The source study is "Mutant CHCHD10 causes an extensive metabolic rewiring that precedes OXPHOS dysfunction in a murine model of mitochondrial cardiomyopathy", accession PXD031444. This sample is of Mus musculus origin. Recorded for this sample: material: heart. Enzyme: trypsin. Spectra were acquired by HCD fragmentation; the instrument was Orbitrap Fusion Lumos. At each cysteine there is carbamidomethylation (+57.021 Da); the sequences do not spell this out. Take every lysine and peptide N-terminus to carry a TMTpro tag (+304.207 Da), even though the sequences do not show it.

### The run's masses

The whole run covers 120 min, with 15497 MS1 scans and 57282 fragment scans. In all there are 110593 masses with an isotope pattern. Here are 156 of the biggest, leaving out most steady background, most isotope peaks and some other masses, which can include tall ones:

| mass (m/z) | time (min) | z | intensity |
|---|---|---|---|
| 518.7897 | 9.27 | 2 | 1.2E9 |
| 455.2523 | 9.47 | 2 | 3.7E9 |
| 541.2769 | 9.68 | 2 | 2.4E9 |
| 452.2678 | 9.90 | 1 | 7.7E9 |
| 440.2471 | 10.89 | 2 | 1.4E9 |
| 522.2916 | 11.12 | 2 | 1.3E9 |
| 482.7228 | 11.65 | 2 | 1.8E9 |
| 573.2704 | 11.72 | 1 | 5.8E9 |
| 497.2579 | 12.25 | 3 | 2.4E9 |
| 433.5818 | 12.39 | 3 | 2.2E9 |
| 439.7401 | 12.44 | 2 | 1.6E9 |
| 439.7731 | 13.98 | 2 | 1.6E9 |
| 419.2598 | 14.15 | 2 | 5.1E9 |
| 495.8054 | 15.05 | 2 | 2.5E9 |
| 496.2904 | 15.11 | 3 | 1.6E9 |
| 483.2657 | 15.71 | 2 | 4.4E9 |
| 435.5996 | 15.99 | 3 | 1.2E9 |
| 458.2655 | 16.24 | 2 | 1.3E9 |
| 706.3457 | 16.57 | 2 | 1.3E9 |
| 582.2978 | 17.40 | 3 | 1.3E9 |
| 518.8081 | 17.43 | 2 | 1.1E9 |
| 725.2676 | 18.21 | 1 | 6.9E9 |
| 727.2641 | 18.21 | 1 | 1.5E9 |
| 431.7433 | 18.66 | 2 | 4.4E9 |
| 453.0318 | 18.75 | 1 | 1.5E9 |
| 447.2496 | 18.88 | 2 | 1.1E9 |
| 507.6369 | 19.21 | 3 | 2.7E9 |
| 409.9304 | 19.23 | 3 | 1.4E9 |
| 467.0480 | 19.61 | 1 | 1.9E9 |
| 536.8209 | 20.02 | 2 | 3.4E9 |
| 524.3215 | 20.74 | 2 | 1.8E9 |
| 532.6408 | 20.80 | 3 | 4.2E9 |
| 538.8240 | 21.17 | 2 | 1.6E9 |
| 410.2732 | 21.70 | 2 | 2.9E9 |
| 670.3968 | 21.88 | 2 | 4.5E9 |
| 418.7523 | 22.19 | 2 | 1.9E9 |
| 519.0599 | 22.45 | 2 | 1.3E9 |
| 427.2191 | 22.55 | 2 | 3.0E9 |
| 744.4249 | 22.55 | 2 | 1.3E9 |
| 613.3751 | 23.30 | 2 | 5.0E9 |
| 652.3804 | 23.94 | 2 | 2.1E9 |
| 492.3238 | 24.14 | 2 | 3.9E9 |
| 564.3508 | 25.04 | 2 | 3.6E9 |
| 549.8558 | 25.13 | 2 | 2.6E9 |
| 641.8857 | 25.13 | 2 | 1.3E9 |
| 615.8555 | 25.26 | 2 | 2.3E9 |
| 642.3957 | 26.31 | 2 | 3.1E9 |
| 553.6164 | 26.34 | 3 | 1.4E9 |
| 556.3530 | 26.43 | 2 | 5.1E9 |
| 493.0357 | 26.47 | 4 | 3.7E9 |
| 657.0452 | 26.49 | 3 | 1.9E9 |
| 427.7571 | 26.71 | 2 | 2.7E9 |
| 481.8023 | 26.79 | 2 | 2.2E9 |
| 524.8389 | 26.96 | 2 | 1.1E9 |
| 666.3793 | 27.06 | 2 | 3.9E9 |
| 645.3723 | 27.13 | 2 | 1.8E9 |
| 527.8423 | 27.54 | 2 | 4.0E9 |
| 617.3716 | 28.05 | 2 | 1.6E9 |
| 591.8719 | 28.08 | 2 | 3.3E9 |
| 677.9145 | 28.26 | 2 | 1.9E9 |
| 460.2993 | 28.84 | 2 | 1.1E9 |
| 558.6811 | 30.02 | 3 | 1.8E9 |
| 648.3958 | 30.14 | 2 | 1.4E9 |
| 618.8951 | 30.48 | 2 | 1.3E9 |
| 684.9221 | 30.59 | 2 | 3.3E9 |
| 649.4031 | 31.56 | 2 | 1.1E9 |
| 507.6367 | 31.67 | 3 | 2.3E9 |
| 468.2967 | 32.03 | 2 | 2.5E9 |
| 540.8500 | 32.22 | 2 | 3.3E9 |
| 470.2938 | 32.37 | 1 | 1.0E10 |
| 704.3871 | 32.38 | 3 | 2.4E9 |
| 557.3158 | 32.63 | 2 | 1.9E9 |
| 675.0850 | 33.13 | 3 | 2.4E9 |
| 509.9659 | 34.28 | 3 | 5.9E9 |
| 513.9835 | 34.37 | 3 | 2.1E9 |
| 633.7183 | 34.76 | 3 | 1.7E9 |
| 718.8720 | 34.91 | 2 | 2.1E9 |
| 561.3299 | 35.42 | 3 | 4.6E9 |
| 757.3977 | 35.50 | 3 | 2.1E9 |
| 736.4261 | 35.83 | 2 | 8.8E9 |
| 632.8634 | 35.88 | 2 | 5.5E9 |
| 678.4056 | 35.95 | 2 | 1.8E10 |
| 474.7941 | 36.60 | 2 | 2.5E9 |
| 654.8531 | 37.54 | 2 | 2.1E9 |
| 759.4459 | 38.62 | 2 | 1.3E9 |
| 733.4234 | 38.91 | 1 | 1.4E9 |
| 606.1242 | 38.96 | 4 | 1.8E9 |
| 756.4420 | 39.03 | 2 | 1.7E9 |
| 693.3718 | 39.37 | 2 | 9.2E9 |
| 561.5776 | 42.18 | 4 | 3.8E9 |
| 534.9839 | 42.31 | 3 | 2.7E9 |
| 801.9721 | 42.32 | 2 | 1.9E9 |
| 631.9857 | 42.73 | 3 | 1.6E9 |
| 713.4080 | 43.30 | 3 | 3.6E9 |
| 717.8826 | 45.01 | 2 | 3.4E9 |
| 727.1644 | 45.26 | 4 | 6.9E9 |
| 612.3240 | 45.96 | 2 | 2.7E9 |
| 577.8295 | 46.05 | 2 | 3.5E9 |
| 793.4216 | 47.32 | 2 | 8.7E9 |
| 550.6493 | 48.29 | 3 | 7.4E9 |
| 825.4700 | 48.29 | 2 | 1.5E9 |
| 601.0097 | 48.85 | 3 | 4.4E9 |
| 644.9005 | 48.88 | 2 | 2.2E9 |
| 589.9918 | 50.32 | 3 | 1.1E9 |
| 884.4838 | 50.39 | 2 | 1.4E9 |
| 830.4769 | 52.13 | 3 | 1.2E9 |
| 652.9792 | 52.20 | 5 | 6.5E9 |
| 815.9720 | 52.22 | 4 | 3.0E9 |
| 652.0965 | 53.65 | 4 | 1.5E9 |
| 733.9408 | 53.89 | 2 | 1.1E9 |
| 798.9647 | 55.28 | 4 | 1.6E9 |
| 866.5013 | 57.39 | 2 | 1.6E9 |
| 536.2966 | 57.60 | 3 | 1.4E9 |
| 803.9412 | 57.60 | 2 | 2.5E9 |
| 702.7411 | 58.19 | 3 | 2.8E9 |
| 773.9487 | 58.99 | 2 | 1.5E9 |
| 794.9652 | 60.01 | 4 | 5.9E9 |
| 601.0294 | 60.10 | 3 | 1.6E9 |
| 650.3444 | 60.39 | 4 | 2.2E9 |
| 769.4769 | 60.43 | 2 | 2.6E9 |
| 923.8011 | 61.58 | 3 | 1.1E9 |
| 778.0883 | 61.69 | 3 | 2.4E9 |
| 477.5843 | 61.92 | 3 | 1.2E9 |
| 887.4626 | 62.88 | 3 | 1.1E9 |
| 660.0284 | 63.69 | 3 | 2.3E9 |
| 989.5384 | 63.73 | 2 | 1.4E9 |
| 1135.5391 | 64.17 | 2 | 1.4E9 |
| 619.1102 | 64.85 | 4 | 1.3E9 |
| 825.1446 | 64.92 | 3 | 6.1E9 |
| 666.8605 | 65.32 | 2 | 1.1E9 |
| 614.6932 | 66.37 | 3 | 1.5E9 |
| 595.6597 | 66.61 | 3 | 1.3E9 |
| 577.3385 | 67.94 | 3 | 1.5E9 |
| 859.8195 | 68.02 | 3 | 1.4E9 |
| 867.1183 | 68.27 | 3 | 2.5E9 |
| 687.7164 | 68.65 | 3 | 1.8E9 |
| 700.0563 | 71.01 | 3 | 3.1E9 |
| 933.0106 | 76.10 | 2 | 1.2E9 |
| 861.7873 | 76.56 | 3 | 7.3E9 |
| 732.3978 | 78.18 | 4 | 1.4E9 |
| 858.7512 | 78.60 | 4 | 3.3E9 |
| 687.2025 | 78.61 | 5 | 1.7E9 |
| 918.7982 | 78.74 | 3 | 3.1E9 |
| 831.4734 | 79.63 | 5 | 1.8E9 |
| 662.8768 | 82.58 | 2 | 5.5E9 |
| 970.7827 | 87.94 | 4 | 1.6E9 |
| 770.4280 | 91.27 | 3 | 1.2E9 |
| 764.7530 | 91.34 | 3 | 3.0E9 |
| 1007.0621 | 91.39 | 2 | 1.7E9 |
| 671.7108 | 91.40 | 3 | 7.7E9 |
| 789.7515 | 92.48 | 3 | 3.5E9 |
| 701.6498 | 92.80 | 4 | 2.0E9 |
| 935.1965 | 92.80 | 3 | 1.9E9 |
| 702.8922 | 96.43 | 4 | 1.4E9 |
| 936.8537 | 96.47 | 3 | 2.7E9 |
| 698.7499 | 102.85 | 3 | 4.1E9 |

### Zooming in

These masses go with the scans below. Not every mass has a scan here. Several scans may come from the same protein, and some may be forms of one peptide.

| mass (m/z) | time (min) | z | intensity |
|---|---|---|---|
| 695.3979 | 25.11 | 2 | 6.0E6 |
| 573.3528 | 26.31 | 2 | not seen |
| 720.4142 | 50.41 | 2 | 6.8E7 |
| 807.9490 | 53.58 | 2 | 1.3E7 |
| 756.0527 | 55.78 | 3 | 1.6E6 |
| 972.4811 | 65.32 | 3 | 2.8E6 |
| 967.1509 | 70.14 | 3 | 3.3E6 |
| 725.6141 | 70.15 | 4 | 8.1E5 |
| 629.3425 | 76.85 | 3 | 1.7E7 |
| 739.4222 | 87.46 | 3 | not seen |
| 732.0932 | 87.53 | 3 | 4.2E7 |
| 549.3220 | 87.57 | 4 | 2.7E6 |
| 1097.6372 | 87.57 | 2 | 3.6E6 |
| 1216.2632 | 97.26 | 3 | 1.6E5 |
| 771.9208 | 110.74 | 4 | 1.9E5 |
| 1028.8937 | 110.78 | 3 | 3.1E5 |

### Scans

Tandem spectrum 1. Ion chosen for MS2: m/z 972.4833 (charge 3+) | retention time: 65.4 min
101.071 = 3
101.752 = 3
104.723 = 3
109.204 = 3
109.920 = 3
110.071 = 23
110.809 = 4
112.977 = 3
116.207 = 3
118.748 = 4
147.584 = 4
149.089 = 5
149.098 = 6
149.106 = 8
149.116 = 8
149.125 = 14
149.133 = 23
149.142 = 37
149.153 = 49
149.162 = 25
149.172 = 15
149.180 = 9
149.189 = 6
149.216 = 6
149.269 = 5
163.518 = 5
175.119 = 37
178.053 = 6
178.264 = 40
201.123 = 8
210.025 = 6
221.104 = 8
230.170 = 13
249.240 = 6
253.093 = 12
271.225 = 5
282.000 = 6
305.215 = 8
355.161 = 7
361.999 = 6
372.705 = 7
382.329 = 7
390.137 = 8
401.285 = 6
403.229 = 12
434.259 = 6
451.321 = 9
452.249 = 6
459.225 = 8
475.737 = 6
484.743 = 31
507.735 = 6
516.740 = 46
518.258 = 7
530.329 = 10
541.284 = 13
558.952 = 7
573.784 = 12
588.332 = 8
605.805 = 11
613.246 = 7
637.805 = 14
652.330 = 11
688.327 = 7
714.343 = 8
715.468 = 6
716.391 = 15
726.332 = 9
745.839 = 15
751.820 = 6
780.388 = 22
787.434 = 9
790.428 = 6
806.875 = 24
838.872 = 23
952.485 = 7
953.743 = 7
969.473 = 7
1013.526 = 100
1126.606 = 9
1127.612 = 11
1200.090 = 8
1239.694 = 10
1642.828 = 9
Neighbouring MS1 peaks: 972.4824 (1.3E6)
Peak assignments:
y(1) +R	175.12
y(3) +II	401.29
y(4) +E	530.33
y(6) +QE	787.43
y(8) +PE	1013.53
y(9) +L	1126.61
y(10) +L	1239.69
b(1) +M[Oxidation]	452.25
b(3) +AE	652.33
b(4) +Q	780.39
b(5)++ +H	459.23
b(6)++ +D	516.74
b(8)++ +LE	637.81
b(9)++ +T	688.33
b(10)++ +D	745.84
b(12)++ +AD	838.87
b(3)-CH4SO	588.33
b(4)-CH4SO	716.39
b(6)-H2O++	507.74
int PEQ	355.16
int PEQEE	613.25
int PEQEEI	726.33
immonium Q	101.07
immonium H	110.07
intact tag	305.22
y(9) 13C	1127.61
Best candidate: M[Oxidation]AEQHDLETDADLLPEQEEIIR
Conf.: confident
From: Proteasome adapter and scaffold protein ECM29 (Ecpas, Q6PDI5)

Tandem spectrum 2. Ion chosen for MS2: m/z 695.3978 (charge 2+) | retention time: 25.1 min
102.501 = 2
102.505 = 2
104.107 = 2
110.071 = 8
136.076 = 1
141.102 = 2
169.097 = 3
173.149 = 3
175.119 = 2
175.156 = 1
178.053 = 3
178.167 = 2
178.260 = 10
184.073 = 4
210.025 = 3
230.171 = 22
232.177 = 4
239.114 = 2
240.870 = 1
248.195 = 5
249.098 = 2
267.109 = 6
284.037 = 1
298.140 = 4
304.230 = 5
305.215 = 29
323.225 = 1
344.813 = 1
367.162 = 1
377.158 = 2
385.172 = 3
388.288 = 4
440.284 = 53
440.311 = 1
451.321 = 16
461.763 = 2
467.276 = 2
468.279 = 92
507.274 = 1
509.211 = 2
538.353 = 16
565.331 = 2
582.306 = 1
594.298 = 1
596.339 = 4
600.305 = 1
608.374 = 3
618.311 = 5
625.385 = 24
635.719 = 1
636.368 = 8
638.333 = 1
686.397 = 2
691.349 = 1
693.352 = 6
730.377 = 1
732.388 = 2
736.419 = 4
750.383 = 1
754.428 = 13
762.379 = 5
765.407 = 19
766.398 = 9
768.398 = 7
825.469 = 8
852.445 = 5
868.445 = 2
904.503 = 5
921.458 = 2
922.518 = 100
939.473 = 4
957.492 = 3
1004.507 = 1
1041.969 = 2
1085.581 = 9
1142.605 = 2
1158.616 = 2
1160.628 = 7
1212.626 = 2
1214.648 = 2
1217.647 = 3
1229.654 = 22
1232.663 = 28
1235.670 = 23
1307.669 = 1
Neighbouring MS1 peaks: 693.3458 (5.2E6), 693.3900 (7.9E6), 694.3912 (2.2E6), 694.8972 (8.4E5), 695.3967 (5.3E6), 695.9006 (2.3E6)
Peak assignments:
y(1) +K	451.32
y(2) +S	538.35
y(3) +S	625.39
y(4) +E	754.43
y(5) +A	825.47
y(6) +P	922.52
y(6)++	461.76
b(1) +Y	468.28
b(2) +P	565.33
b(3) +A	636.37
b(4) +E	765.41
b(5) +S	852.45
b(6) +S	939.47
y(4)-H2O	736.42
y(6)-H2O	904.50
b(6)-H2O	921.46
a(1)	440.28
a(3)	608.37
parent-H2O++	686.40
int PA-CO	141.10
int PA	169.10
int PAE	298.14
int PAES	385.17
immonium Y	136.08
intact tag	305.22
Best candidate: YPAESSK
Conf.: confident
From: Proteasome adapter and scaffold protein ECM29 (Ecpas, Q6PDI5)

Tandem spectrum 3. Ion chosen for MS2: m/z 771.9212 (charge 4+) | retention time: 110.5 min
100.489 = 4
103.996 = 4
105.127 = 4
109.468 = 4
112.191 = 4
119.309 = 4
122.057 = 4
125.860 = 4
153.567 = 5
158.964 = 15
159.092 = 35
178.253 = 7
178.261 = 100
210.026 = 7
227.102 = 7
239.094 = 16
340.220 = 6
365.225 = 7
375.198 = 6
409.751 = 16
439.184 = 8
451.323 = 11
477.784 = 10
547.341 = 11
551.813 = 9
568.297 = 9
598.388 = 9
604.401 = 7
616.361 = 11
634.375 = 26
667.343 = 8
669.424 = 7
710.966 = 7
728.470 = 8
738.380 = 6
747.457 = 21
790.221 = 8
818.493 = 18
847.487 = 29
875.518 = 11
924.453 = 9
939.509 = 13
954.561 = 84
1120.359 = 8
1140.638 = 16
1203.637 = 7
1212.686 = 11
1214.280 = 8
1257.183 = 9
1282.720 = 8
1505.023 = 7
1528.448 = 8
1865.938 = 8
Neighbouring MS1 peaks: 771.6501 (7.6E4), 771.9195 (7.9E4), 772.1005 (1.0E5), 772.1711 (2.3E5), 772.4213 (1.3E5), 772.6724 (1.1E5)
Peak assignments:
y(6)	728.47
y(8) +PE	954.56
y(8)++	477.78
y(9) +W	1140.64
y(11) +AA	1282.72
y(17)++	939.51
b(2) +EL	547.34
b(3) +S	634.38
b(4) +L	747.46
b(5) +A	818.49
b(6) +G	875.52
b(3)-H2O	616.36
int PEVLE	568.30
immonium W	159.09
Best candidate: ELSLAGSGSTPPTTAQAAWPEVLELVR
Conf.: probable
From: Myosin light chain kinase 3 (Mylk3, Q3UIZ8)

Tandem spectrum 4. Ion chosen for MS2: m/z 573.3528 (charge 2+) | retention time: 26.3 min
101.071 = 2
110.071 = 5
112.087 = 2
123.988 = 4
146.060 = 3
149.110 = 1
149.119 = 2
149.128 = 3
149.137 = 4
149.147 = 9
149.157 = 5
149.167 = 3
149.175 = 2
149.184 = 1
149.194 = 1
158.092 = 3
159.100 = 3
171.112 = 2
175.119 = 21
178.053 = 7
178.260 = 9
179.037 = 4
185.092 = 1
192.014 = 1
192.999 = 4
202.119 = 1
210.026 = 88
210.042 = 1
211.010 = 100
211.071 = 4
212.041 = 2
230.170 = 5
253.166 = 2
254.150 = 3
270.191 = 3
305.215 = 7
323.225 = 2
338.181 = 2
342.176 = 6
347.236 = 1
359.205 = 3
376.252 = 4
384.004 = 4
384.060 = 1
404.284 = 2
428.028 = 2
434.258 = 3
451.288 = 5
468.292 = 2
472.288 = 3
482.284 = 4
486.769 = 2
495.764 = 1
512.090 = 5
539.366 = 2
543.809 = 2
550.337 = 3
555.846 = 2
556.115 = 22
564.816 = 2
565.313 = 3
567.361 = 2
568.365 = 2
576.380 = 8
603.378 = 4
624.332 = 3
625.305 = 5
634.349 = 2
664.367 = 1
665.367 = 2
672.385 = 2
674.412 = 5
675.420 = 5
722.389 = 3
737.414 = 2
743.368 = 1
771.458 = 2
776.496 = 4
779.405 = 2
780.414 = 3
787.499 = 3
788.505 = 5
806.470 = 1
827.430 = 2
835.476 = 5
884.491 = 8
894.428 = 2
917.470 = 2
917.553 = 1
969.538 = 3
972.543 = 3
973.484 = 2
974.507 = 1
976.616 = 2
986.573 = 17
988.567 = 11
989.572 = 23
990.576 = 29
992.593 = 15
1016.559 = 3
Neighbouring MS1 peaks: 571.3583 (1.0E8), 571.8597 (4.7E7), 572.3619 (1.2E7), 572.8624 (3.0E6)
Peak assignments:
y(1) +R	175.12
y(3) +PS	359.21
y(4) +L	472.29
b(1) +A	376.25
b(3) +VQ	603.38
b(4) +A	674.41
b(5) +L	787.50
y(1)-NH3	158.09
y(3)-NH3	342.18
immonium Q	101.07
immonium R-NH3	112.09
intact tag	305.22
Best candidate: AVQALPSR
Conf.: possible
From: Syntaxin-16 (Stx16, Q8BVI5), if the peptide is right

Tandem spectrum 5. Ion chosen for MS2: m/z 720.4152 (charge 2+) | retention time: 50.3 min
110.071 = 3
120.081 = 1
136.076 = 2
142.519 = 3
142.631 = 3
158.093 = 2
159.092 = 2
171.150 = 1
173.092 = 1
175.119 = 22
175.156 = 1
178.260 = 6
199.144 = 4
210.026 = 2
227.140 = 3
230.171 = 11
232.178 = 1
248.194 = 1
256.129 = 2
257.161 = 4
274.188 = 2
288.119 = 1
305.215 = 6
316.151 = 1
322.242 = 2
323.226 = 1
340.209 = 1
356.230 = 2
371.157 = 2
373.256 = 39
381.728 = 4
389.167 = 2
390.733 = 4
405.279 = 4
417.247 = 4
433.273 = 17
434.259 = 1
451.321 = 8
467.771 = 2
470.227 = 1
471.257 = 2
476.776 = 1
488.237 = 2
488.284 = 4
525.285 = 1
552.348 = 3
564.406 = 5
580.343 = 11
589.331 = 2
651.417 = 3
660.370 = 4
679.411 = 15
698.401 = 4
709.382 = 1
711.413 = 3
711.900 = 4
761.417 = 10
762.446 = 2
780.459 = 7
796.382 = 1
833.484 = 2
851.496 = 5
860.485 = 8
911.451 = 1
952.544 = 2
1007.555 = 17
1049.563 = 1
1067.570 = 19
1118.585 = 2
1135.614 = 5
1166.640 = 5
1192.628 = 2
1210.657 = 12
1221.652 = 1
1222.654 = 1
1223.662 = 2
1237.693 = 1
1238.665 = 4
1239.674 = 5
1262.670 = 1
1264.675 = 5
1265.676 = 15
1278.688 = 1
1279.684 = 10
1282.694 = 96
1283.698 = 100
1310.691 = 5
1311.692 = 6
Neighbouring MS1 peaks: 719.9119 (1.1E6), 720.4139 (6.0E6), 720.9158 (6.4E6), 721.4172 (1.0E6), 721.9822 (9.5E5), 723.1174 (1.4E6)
Peak assignments:
y(1) +R	175.12
y(2) +V	274.19
y(3) +V	373.26
y(4) +D	488.28
y(5) +T	589.33
y(6) +A	660.37
y(7) +T	761.42
y(8) +V	860.49
y(9) +F	1007.56
b(1) +Q	433.27
b(2) +F	580.34
b(3) +V	679.41
b(4) +T	780.46
b(5) +A	851.50
b(6) +T	952.54
b(7) +D	1067.57
b(8) +V	1166.64
y(1)-NH3	158.09
y(2)-NH3	257.16
y(3)-NH3	356.23
y(4)-NH3	471.26
b(4)-H2O	762.45
b(5)-H2O	833.48
b(7)-H2O	1049.56
a(1)	405.28
a(2)	552.35
a(3)	651.42
parent-H2O++	711.41
parent-NH3++	711.90
int ATD	288.12
int TDV	316.15
int TATD	389.17
immonium F	120.08
intact tag	305.22
Best candidate: QFVTATDVVR
Conf.: confident
From: Plastin-2 (Lcp1, Q61233)

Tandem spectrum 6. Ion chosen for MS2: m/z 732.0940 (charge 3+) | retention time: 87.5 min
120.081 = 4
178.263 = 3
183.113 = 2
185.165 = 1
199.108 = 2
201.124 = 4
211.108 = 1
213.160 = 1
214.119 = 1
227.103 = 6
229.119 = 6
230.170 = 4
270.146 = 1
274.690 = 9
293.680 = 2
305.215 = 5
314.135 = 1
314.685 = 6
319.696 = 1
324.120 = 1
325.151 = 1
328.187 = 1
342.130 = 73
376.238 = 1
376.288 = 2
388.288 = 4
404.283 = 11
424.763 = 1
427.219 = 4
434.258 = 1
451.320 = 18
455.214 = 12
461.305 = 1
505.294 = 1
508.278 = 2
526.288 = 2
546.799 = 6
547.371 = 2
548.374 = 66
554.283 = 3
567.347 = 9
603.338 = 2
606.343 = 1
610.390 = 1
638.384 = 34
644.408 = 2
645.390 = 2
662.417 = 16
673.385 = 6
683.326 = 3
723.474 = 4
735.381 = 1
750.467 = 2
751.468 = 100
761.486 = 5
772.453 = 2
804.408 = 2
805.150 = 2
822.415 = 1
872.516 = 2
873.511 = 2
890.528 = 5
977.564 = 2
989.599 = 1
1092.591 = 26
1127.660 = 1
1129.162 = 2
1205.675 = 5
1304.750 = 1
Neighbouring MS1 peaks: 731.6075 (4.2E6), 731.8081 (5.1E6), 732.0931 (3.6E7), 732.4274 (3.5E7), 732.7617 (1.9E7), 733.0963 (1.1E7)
Peak assignments:
y(1) +K	451.32
y(2) +P	548.37
y(2)++	274.69
y(3) +N	662.42
y(4) +V	761.49
y(5) +E	890.53
y(6) +V	989.60
b(1) +V	404.28
b(2) +Y	567.35
b(3) +A	638.38
b(4) +L	751.47
b(6) +PE	977.56
b(7) +D	1092.59
b(8) +L	1205.68
b(9) +V	1304.75
y(3)-H2O	644.41
y(3)-NH3	645.39
y(5)-H2O	872.52
a(1)	376.29
a(3)	610.39
a(4)	723.47
int LV-CO	185.17
int PE-CO	199.11
int DL-CO	201.12
int LV	213.16
int VN	214.12
int PE	227.10
int DL	229.12
int PED-H2O	324.12
int DLV	328.19
int PED	342.13
int LPED	455.21
int PEDLV	554.28
int PEDLVE	683.33
intact tag	305.22
Best candidate: VYALPEDLVEVNPK
Conf.: confident
From: Plastin-2 (Lcp1, Q61233)

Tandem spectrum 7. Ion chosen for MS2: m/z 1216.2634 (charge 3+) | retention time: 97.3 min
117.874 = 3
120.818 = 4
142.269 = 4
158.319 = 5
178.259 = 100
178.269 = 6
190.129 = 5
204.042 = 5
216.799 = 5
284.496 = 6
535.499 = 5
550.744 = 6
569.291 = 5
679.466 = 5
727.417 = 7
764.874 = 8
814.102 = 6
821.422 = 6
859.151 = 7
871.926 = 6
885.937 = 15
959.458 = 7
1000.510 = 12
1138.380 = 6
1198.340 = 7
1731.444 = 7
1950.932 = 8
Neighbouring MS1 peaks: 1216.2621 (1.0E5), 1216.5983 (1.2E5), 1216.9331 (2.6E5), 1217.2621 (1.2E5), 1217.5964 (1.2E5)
Peak assignments:
y(7)	727.42
y(10) +GES	1000.51
b(10)++	764.87
b(11)++ +L	821.42
b(12)++ +E	885.94
b(13)++ +F	959.46
Best candidate: QFRPPMGSYCLEFPAGFIEDGESPEAAALR
Conf.: possible
From: ADP-sugar pyrophosphatase (Nudt5, Q9JKX6), if the peptide is right

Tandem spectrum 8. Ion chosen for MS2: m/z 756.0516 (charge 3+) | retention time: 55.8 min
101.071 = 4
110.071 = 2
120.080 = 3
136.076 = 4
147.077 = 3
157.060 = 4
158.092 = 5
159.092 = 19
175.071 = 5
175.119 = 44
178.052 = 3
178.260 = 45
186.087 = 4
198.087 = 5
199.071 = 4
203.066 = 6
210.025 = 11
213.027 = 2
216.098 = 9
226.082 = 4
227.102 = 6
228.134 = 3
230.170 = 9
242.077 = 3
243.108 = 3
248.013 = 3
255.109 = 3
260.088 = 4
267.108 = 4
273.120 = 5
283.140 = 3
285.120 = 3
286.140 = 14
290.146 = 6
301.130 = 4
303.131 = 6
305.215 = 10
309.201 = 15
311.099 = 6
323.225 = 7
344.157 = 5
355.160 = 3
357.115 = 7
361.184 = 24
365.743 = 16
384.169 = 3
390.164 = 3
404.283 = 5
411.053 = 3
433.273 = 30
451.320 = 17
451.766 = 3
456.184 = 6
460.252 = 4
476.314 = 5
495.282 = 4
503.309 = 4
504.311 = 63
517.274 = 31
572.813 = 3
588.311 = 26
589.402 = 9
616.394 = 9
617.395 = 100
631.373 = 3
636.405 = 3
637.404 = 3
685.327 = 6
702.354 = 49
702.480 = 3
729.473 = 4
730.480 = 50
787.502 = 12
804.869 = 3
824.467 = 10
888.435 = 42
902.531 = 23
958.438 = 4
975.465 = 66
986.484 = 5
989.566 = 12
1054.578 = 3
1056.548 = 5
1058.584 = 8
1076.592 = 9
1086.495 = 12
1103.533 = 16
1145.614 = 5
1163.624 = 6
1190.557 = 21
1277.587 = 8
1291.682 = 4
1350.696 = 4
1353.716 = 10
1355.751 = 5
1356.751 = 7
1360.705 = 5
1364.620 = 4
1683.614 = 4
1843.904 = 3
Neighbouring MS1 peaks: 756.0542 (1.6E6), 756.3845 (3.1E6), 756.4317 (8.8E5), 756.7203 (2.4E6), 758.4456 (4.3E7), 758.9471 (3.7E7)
Peak assignments:
y(1) +R	175.12
y(2) +D	290.15
y(3) +A	361.18
y(4) +V	460.25
y(5) +G	517.27
y(6) +A	588.31
y(7) +N	702.35
y(8) +W	888.44
y(9) +S	975.47
y(10) +Q	1103.53
y(11) +S	1190.56
y(12) +S	1277.59
y(13) +S	1364.62
b(1) +Q	433.27
b(2) +A	504.31
b(3) +L	617.40
b(4) +L	730.48
b(5) +G	787.50
b(6) +D	902.53
b(7) +S	989.57
b(8) +S	1076.59
b(9) +S	1163.62
b(10) +Q	1291.68
y(1)-NH3	158.09
y(2)-NH3	273.12
y(3)-NH3	344.16
y(7)-NH3	685.33
y(9)-NH3	958.44
y(10)-NH3	1086.50
b(8)-H2O	1058.58
b(9)-H2O	1145.61
b(11)-H2O	1360.71
a(2)	476.31
a(3)	589.40
a(4)	702.48
int SS-CO	147.08
int SS-H2O	157.06
int SS	175.07
int NA	186.09
int SQ-H2O	198.09
int DS	203.07
int SQ	216.10
int AGV	228.13
int GDS-H2O	242.08
int NAG	243.11
int GDS	260.09
int SSQ-H2O	285.12
int LGD	286.14
int WN	301.13
int SSQ	303.13
int SSSQ	390.16
immonium Q	101.07
immonium W	159.09
intact tag	305.22
Best candidate: QALLGDSSSQSWNAGVADR
Conf.: confident
From: Syntaxin-6 (Stx6, Q9JKK1)

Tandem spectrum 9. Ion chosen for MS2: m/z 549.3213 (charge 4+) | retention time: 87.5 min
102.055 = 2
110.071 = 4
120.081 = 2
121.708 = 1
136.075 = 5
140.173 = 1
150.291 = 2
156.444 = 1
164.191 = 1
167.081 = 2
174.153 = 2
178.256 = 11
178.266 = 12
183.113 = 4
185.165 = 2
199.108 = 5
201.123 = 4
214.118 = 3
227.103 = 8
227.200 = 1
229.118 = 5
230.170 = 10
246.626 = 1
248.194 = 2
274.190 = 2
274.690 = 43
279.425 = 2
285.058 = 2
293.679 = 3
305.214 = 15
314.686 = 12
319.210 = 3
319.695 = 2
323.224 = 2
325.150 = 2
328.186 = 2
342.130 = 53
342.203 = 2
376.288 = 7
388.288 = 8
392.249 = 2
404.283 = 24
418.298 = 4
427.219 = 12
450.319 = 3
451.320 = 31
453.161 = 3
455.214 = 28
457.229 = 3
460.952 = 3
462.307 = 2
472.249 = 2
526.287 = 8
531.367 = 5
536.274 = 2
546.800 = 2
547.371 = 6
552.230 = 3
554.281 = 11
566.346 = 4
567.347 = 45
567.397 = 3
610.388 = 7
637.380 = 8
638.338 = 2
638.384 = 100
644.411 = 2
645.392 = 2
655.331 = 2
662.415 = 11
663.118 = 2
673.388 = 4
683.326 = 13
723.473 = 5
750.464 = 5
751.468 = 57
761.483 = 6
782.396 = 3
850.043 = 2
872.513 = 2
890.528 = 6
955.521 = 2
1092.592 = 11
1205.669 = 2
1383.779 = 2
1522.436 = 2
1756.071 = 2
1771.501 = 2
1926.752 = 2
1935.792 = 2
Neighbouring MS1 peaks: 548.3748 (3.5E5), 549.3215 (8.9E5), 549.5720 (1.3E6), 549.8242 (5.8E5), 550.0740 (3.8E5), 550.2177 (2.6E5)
Same neutral mass as scan 6, in a different charge state and at about the same time. Recurring here: that scan's b(4), b(7), b(8), y(1), y(2)++, y(3), y(4) and y(5).
Peak assignments:
y(1) +K	451.32
y(2)++ +P	274.69
y(3) +N	662.42
y(4) +V	761.48
y(5) +E	890.53
b(1) +V	404.28
b(2) +Y	567.35
b(3) +A	638.38
b(4) +L	751.47
b(7) +PED	1092.59
b(8) +L	1205.67
y(3)-NH3	645.39
y(5)-H2O	872.51
a(1)	376.29
a(3)	610.39
a(4)	723.47
int PE-CO	199.11
int DL-CO	201.12
int VN	214.12
int PE	227.10
int DL	229.12
int DLV	328.19
int PED	342.13
int LVE	342.20
int LPED	455.21
int EDLV	457.23
int PEDLV	554.28
int PEDLVE	683.33
immonium E	102.06
immonium Y	136.08
intact tag	305.21
Best candidate: VYALPEDLVEVNPK
Conf.: confident
From: Plastin-2 (Lcp1, Q61233)

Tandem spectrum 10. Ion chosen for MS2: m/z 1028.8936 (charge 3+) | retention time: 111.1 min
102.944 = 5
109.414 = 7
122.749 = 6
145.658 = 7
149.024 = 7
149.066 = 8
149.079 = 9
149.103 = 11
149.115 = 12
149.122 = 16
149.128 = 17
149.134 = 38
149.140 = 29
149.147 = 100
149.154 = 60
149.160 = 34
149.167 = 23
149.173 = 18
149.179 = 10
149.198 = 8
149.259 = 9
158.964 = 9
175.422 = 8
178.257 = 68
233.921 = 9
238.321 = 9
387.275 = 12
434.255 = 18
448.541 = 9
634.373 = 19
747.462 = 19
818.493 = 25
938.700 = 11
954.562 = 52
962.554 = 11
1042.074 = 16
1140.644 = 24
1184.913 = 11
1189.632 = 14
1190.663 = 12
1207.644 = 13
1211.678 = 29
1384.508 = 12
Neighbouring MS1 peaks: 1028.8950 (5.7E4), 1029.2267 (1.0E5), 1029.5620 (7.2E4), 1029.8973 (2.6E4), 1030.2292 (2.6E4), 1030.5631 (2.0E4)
Same neutral mass as scan 3, in a different charge state. The peaks in common include scan 3's b(3), b(4), b(5), y(8) and y(9).
Peak assignments:
y(3) +LVR	387.28
y(8)	954.56
y(9) +W	1140.64
y(10) +A	1211.68
b(1) +E	434.26
b(3) +LS	634.37
b(4) +L	747.46
b(5) +A	818.49
b(7) +GS	962.55
b(10) +GST	1207.64
b(10)-H2O	1189.63
Best candidate: ELSLAGSGSTPPTTAQAAWPEVLELVR
Conf.: probable
From: Myosin light chain kinase 3 (Mylk3, Q3UIZ8)

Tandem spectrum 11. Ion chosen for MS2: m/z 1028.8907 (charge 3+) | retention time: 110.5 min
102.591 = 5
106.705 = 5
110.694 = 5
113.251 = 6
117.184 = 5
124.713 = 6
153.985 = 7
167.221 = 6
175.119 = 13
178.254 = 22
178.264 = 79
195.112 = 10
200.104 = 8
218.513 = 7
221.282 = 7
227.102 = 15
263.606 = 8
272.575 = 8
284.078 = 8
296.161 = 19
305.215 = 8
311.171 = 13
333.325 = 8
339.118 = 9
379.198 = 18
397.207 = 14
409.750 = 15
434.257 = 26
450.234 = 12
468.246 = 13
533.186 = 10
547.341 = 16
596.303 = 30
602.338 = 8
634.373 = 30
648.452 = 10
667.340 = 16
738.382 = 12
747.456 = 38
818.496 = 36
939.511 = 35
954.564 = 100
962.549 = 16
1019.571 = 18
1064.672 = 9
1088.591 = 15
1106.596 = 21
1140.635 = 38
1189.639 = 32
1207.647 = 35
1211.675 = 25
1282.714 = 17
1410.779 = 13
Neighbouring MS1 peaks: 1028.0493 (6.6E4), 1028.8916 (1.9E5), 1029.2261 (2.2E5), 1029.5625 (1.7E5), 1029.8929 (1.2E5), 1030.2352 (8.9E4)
The same neutral mass as scan 3, at another charge and at about the same time. Shared peaks include that scan's b(2), b(3), b(4), b(5), y(8), y(9), y(11) and y(17)++.
Peak assignments:
y(1) +R	175.12
y(8)	954.56
y(9) +W	1140.64
y(10) +A	1211.68
y(11) +A	1282.71
y(12) +Q	1410.78
y(17)++	939.51
b(1) +E	434.26
b(2) +L	547.34
b(3) +S	634.37
b(4) +L	747.46
b(5) +A	818.50
b(7) +GS	962.55
b(8) +G	1019.57
b(9) +S	1106.60
b(10) +T	1207.65
b(9)-H2O	1088.59
b(10)-H2O	1189.64
int PP	195.11
int AQ	200.10
int PE	227.10
int TPP	296.16
int TPPT	397.21
int PPTTA	468.25
int PPTTAQ	596.30
intact tag	305.22
Best candidate: ELSLAGSGSTPPTTAQAAWPEVLELVR
Conf.: confident
From: Myosin light chain kinase 3 (Mylk3, Q3UIZ8)

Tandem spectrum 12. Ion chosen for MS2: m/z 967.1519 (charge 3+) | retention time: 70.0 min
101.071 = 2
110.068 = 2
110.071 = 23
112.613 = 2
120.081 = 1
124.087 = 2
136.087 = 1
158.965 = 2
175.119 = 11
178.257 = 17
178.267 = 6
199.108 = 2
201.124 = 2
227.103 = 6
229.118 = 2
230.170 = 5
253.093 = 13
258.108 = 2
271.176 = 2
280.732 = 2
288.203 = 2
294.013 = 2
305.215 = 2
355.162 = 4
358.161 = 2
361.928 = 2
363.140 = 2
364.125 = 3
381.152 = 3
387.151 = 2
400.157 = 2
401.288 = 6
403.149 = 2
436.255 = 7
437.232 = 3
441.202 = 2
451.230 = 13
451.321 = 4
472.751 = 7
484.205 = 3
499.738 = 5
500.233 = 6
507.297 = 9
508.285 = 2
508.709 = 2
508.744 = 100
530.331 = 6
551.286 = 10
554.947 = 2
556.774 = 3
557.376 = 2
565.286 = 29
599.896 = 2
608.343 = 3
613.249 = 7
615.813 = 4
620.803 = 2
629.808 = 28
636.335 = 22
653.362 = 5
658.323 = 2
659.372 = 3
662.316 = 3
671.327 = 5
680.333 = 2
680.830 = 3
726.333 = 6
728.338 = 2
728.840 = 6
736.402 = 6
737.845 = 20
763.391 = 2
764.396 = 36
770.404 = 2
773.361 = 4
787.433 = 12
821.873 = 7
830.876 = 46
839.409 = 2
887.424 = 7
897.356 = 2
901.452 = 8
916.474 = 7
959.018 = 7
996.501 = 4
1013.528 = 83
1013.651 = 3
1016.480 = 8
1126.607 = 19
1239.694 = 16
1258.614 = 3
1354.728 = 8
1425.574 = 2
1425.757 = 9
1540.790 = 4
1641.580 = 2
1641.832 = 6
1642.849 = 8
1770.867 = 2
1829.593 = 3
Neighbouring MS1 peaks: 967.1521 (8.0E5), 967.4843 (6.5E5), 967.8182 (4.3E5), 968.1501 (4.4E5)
Compared with scan 1, the neutral mass is about 15.99 Da lighter. Shared peaks include scan 1's y(1), y(3), y(4), y(6), y(8), y(9) and y(10). Shifted by that mass, divided by the ion's charge: scan 1's b(1) to 436.26, b(3) to 636.34, b(4) to 764.40, b(5)++ to 451.23, b(6)++ to 508.74.
Peak assignments:
y(1) +R	175.12
y(2) +I	288.20
y(3) +I	401.29
y(4) +E	530.33
y(5) +E	659.37
y(6) +Q	787.43
y(7) +E	916.47
y(8) +P	1013.53
y(9) +L	1126.61
y(10) +L	1239.69
y(11) +D	1354.73
y(12) +A	1425.76
y(13) +D	1540.79
y(14) +T	1641.83
y(15) +E	1770.87
b(1) +M	436.26
b(2) +A	507.30
b(3) +E	636.34
b(4) +Q	764.40
b(5) +H	901.45
b(5)++	451.23
b(6) +D	1016.48
b(6)++	508.74
b(7)++ +L	565.29
b(8) +E	1258.61
b(8)++	629.81
b(9)++ +T	680.33
b(10)++ +D	737.85
b(11)++ +A	773.36
b(12)++ +D	830.88
b(13)++ +L	887.42
y(2)-NH3	271.18
y(6)-NH3	770.40
y(8)-NH3	996.50
b(6)-H2O++	499.74
b(6)-NH3++	500.23
b(7)-NH3++	556.77
b(8)-H2O++	620.80
b(9)-H2O++	671.33
b(10)-H2O++	728.84
b(12)-H2O++	821.87
a(3)	608.34
a(4)	736.40
int PE-CO	199.11
int DL-CO	201.12
int PE	227.10
int DL	229.12
int HD	253.09
int EQ	258.11
int PEQ	355.16
int DLE	358.16
int QHD	381.15
int EQE	387.15
int TDAD	403.15
int PEQE	484.21
int PEQEE	613.25
int PEQEEI	726.33
immonium Q	101.07
immonium H	110.07
intact tag	305.22
b(9)++ 13C	680.83
y(14) 13C	1642.85
Best candidate: MAEQHDLETDADLLPEQEEIIR
Conf.: confident
From: Proteasome adapter and scaffold protein ECM29 (Ecpas, Q6PDI5)

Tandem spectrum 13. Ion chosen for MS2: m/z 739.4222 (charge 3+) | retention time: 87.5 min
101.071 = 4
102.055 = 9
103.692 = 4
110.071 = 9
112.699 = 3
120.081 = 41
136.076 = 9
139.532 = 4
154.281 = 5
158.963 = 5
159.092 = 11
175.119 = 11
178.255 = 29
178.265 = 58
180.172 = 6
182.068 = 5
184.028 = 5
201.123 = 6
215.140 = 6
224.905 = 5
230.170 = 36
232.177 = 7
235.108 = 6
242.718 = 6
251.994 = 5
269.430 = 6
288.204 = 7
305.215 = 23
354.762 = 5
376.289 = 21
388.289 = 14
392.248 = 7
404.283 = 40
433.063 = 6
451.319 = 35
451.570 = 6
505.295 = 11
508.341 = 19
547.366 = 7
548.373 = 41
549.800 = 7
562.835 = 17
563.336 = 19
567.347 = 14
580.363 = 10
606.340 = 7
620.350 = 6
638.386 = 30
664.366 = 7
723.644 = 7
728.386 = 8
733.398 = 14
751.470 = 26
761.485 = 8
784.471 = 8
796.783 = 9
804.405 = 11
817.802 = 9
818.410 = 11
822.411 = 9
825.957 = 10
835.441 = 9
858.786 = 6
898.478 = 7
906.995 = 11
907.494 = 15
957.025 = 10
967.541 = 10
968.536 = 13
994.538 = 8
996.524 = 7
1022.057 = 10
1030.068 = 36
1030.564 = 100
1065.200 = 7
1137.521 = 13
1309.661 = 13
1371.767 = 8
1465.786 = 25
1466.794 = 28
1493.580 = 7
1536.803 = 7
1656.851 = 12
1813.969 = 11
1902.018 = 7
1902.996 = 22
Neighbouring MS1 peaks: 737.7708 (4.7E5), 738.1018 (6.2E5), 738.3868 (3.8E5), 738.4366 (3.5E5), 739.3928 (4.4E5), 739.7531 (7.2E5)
Relative to scan 6, this peptide measures about 21.98 Da heavier. Recurring here: that scan's b(1), b(2), b(3), b(4), y(1), y(2) and y(4).
Peak assignments:
y(1) +K	451.32
y(2) +P	548.37
y(4) +VN	761.49
y(7)++ +LVE[Cation:Na]	562.84
y(8)++ +D	620.35
y(10) +PE	1465.79
y(10)++	733.40
y(13)++ +YAL	907.00
b(1) +V	404.28
b(2) +Y	567.35
b(3) +A	638.39
b(4) +L	751.47
y(13)-NH3++	898.48
a(1)	376.29
immonium E	102.06
immonium Y	136.08
intact tag	305.22
y(7)++ 13C	563.34
y(13)++ 13C	907.49
y(10) 13C	1466.79
Best candidate: VYALPEDLVEVNPK with a sodium ion in place of a proton (+21.982 Da); the site is not settled
Conf.: probable
From: Plastin-2 (Lcp1, Q61233)

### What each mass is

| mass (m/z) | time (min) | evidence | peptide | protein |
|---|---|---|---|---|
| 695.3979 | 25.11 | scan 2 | YPAESSK | Ecpas |
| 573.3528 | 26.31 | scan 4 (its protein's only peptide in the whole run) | AVQALPSR (only a guess) | Stx16, if the peptide is right (rests on one peptide) |
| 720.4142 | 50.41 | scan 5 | QFVTATDVVR | Lcp1 |
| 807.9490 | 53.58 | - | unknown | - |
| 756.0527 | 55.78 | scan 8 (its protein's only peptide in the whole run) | QALLGDSSSQSWNAGVADR | Stx6 (rests on one peptide) |
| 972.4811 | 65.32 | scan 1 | M[Oxidation]AEQHDLETDADLLPEQEEIIR | Ecpas |
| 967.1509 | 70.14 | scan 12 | MAEQHDLETDADLLPEQEEIIR | Ecpas |
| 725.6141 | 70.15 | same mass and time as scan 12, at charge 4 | MAEQHDLETDADLLPEQEEIIR | Ecpas |
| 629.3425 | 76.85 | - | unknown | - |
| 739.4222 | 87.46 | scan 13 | VYALPEDLVEVNPK, carrying a sodium ion in place of a proton (+21.982 Da) at an undetermined site | Lcp1 |
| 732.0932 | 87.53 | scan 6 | VYALPEDLVEVNPK | Lcp1 |
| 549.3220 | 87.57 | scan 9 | VYALPEDLVEVNPK | Lcp1 |
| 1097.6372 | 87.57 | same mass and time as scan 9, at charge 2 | VYALPEDLVEVNPK | Lcp1 |
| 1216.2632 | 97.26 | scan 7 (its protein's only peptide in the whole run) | QFRPPMGSYCLEFPAGFIEDGESPEAAALR (uncertain) | Nudt5, if the peptide is right (rests on one peptide) |
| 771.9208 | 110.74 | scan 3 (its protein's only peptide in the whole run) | ELSLAGSGSTPPTTAQAAWPEVLELVR | Mylk3 (rests on one peptide) |
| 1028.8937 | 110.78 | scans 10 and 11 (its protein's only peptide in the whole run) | ELSLAGSGSTPPTTAQAAWPEVLELVR | Mylk3 (rests on one peptide) |

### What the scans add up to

- Scans 1, 2 and 12: 2 peptides of Proteasome adapter and scaffold protein ECM29 (Ecpas, Q6PDI5). These scans cover residues 144-150 and 766-787 of its 1840 residues.
- Scans 5, 6, 9 and 13: 2 peptides of Plastin-2 (Lcp1, Q61233). These scans cover residues 348-357 and 597-610 of its 627 residues.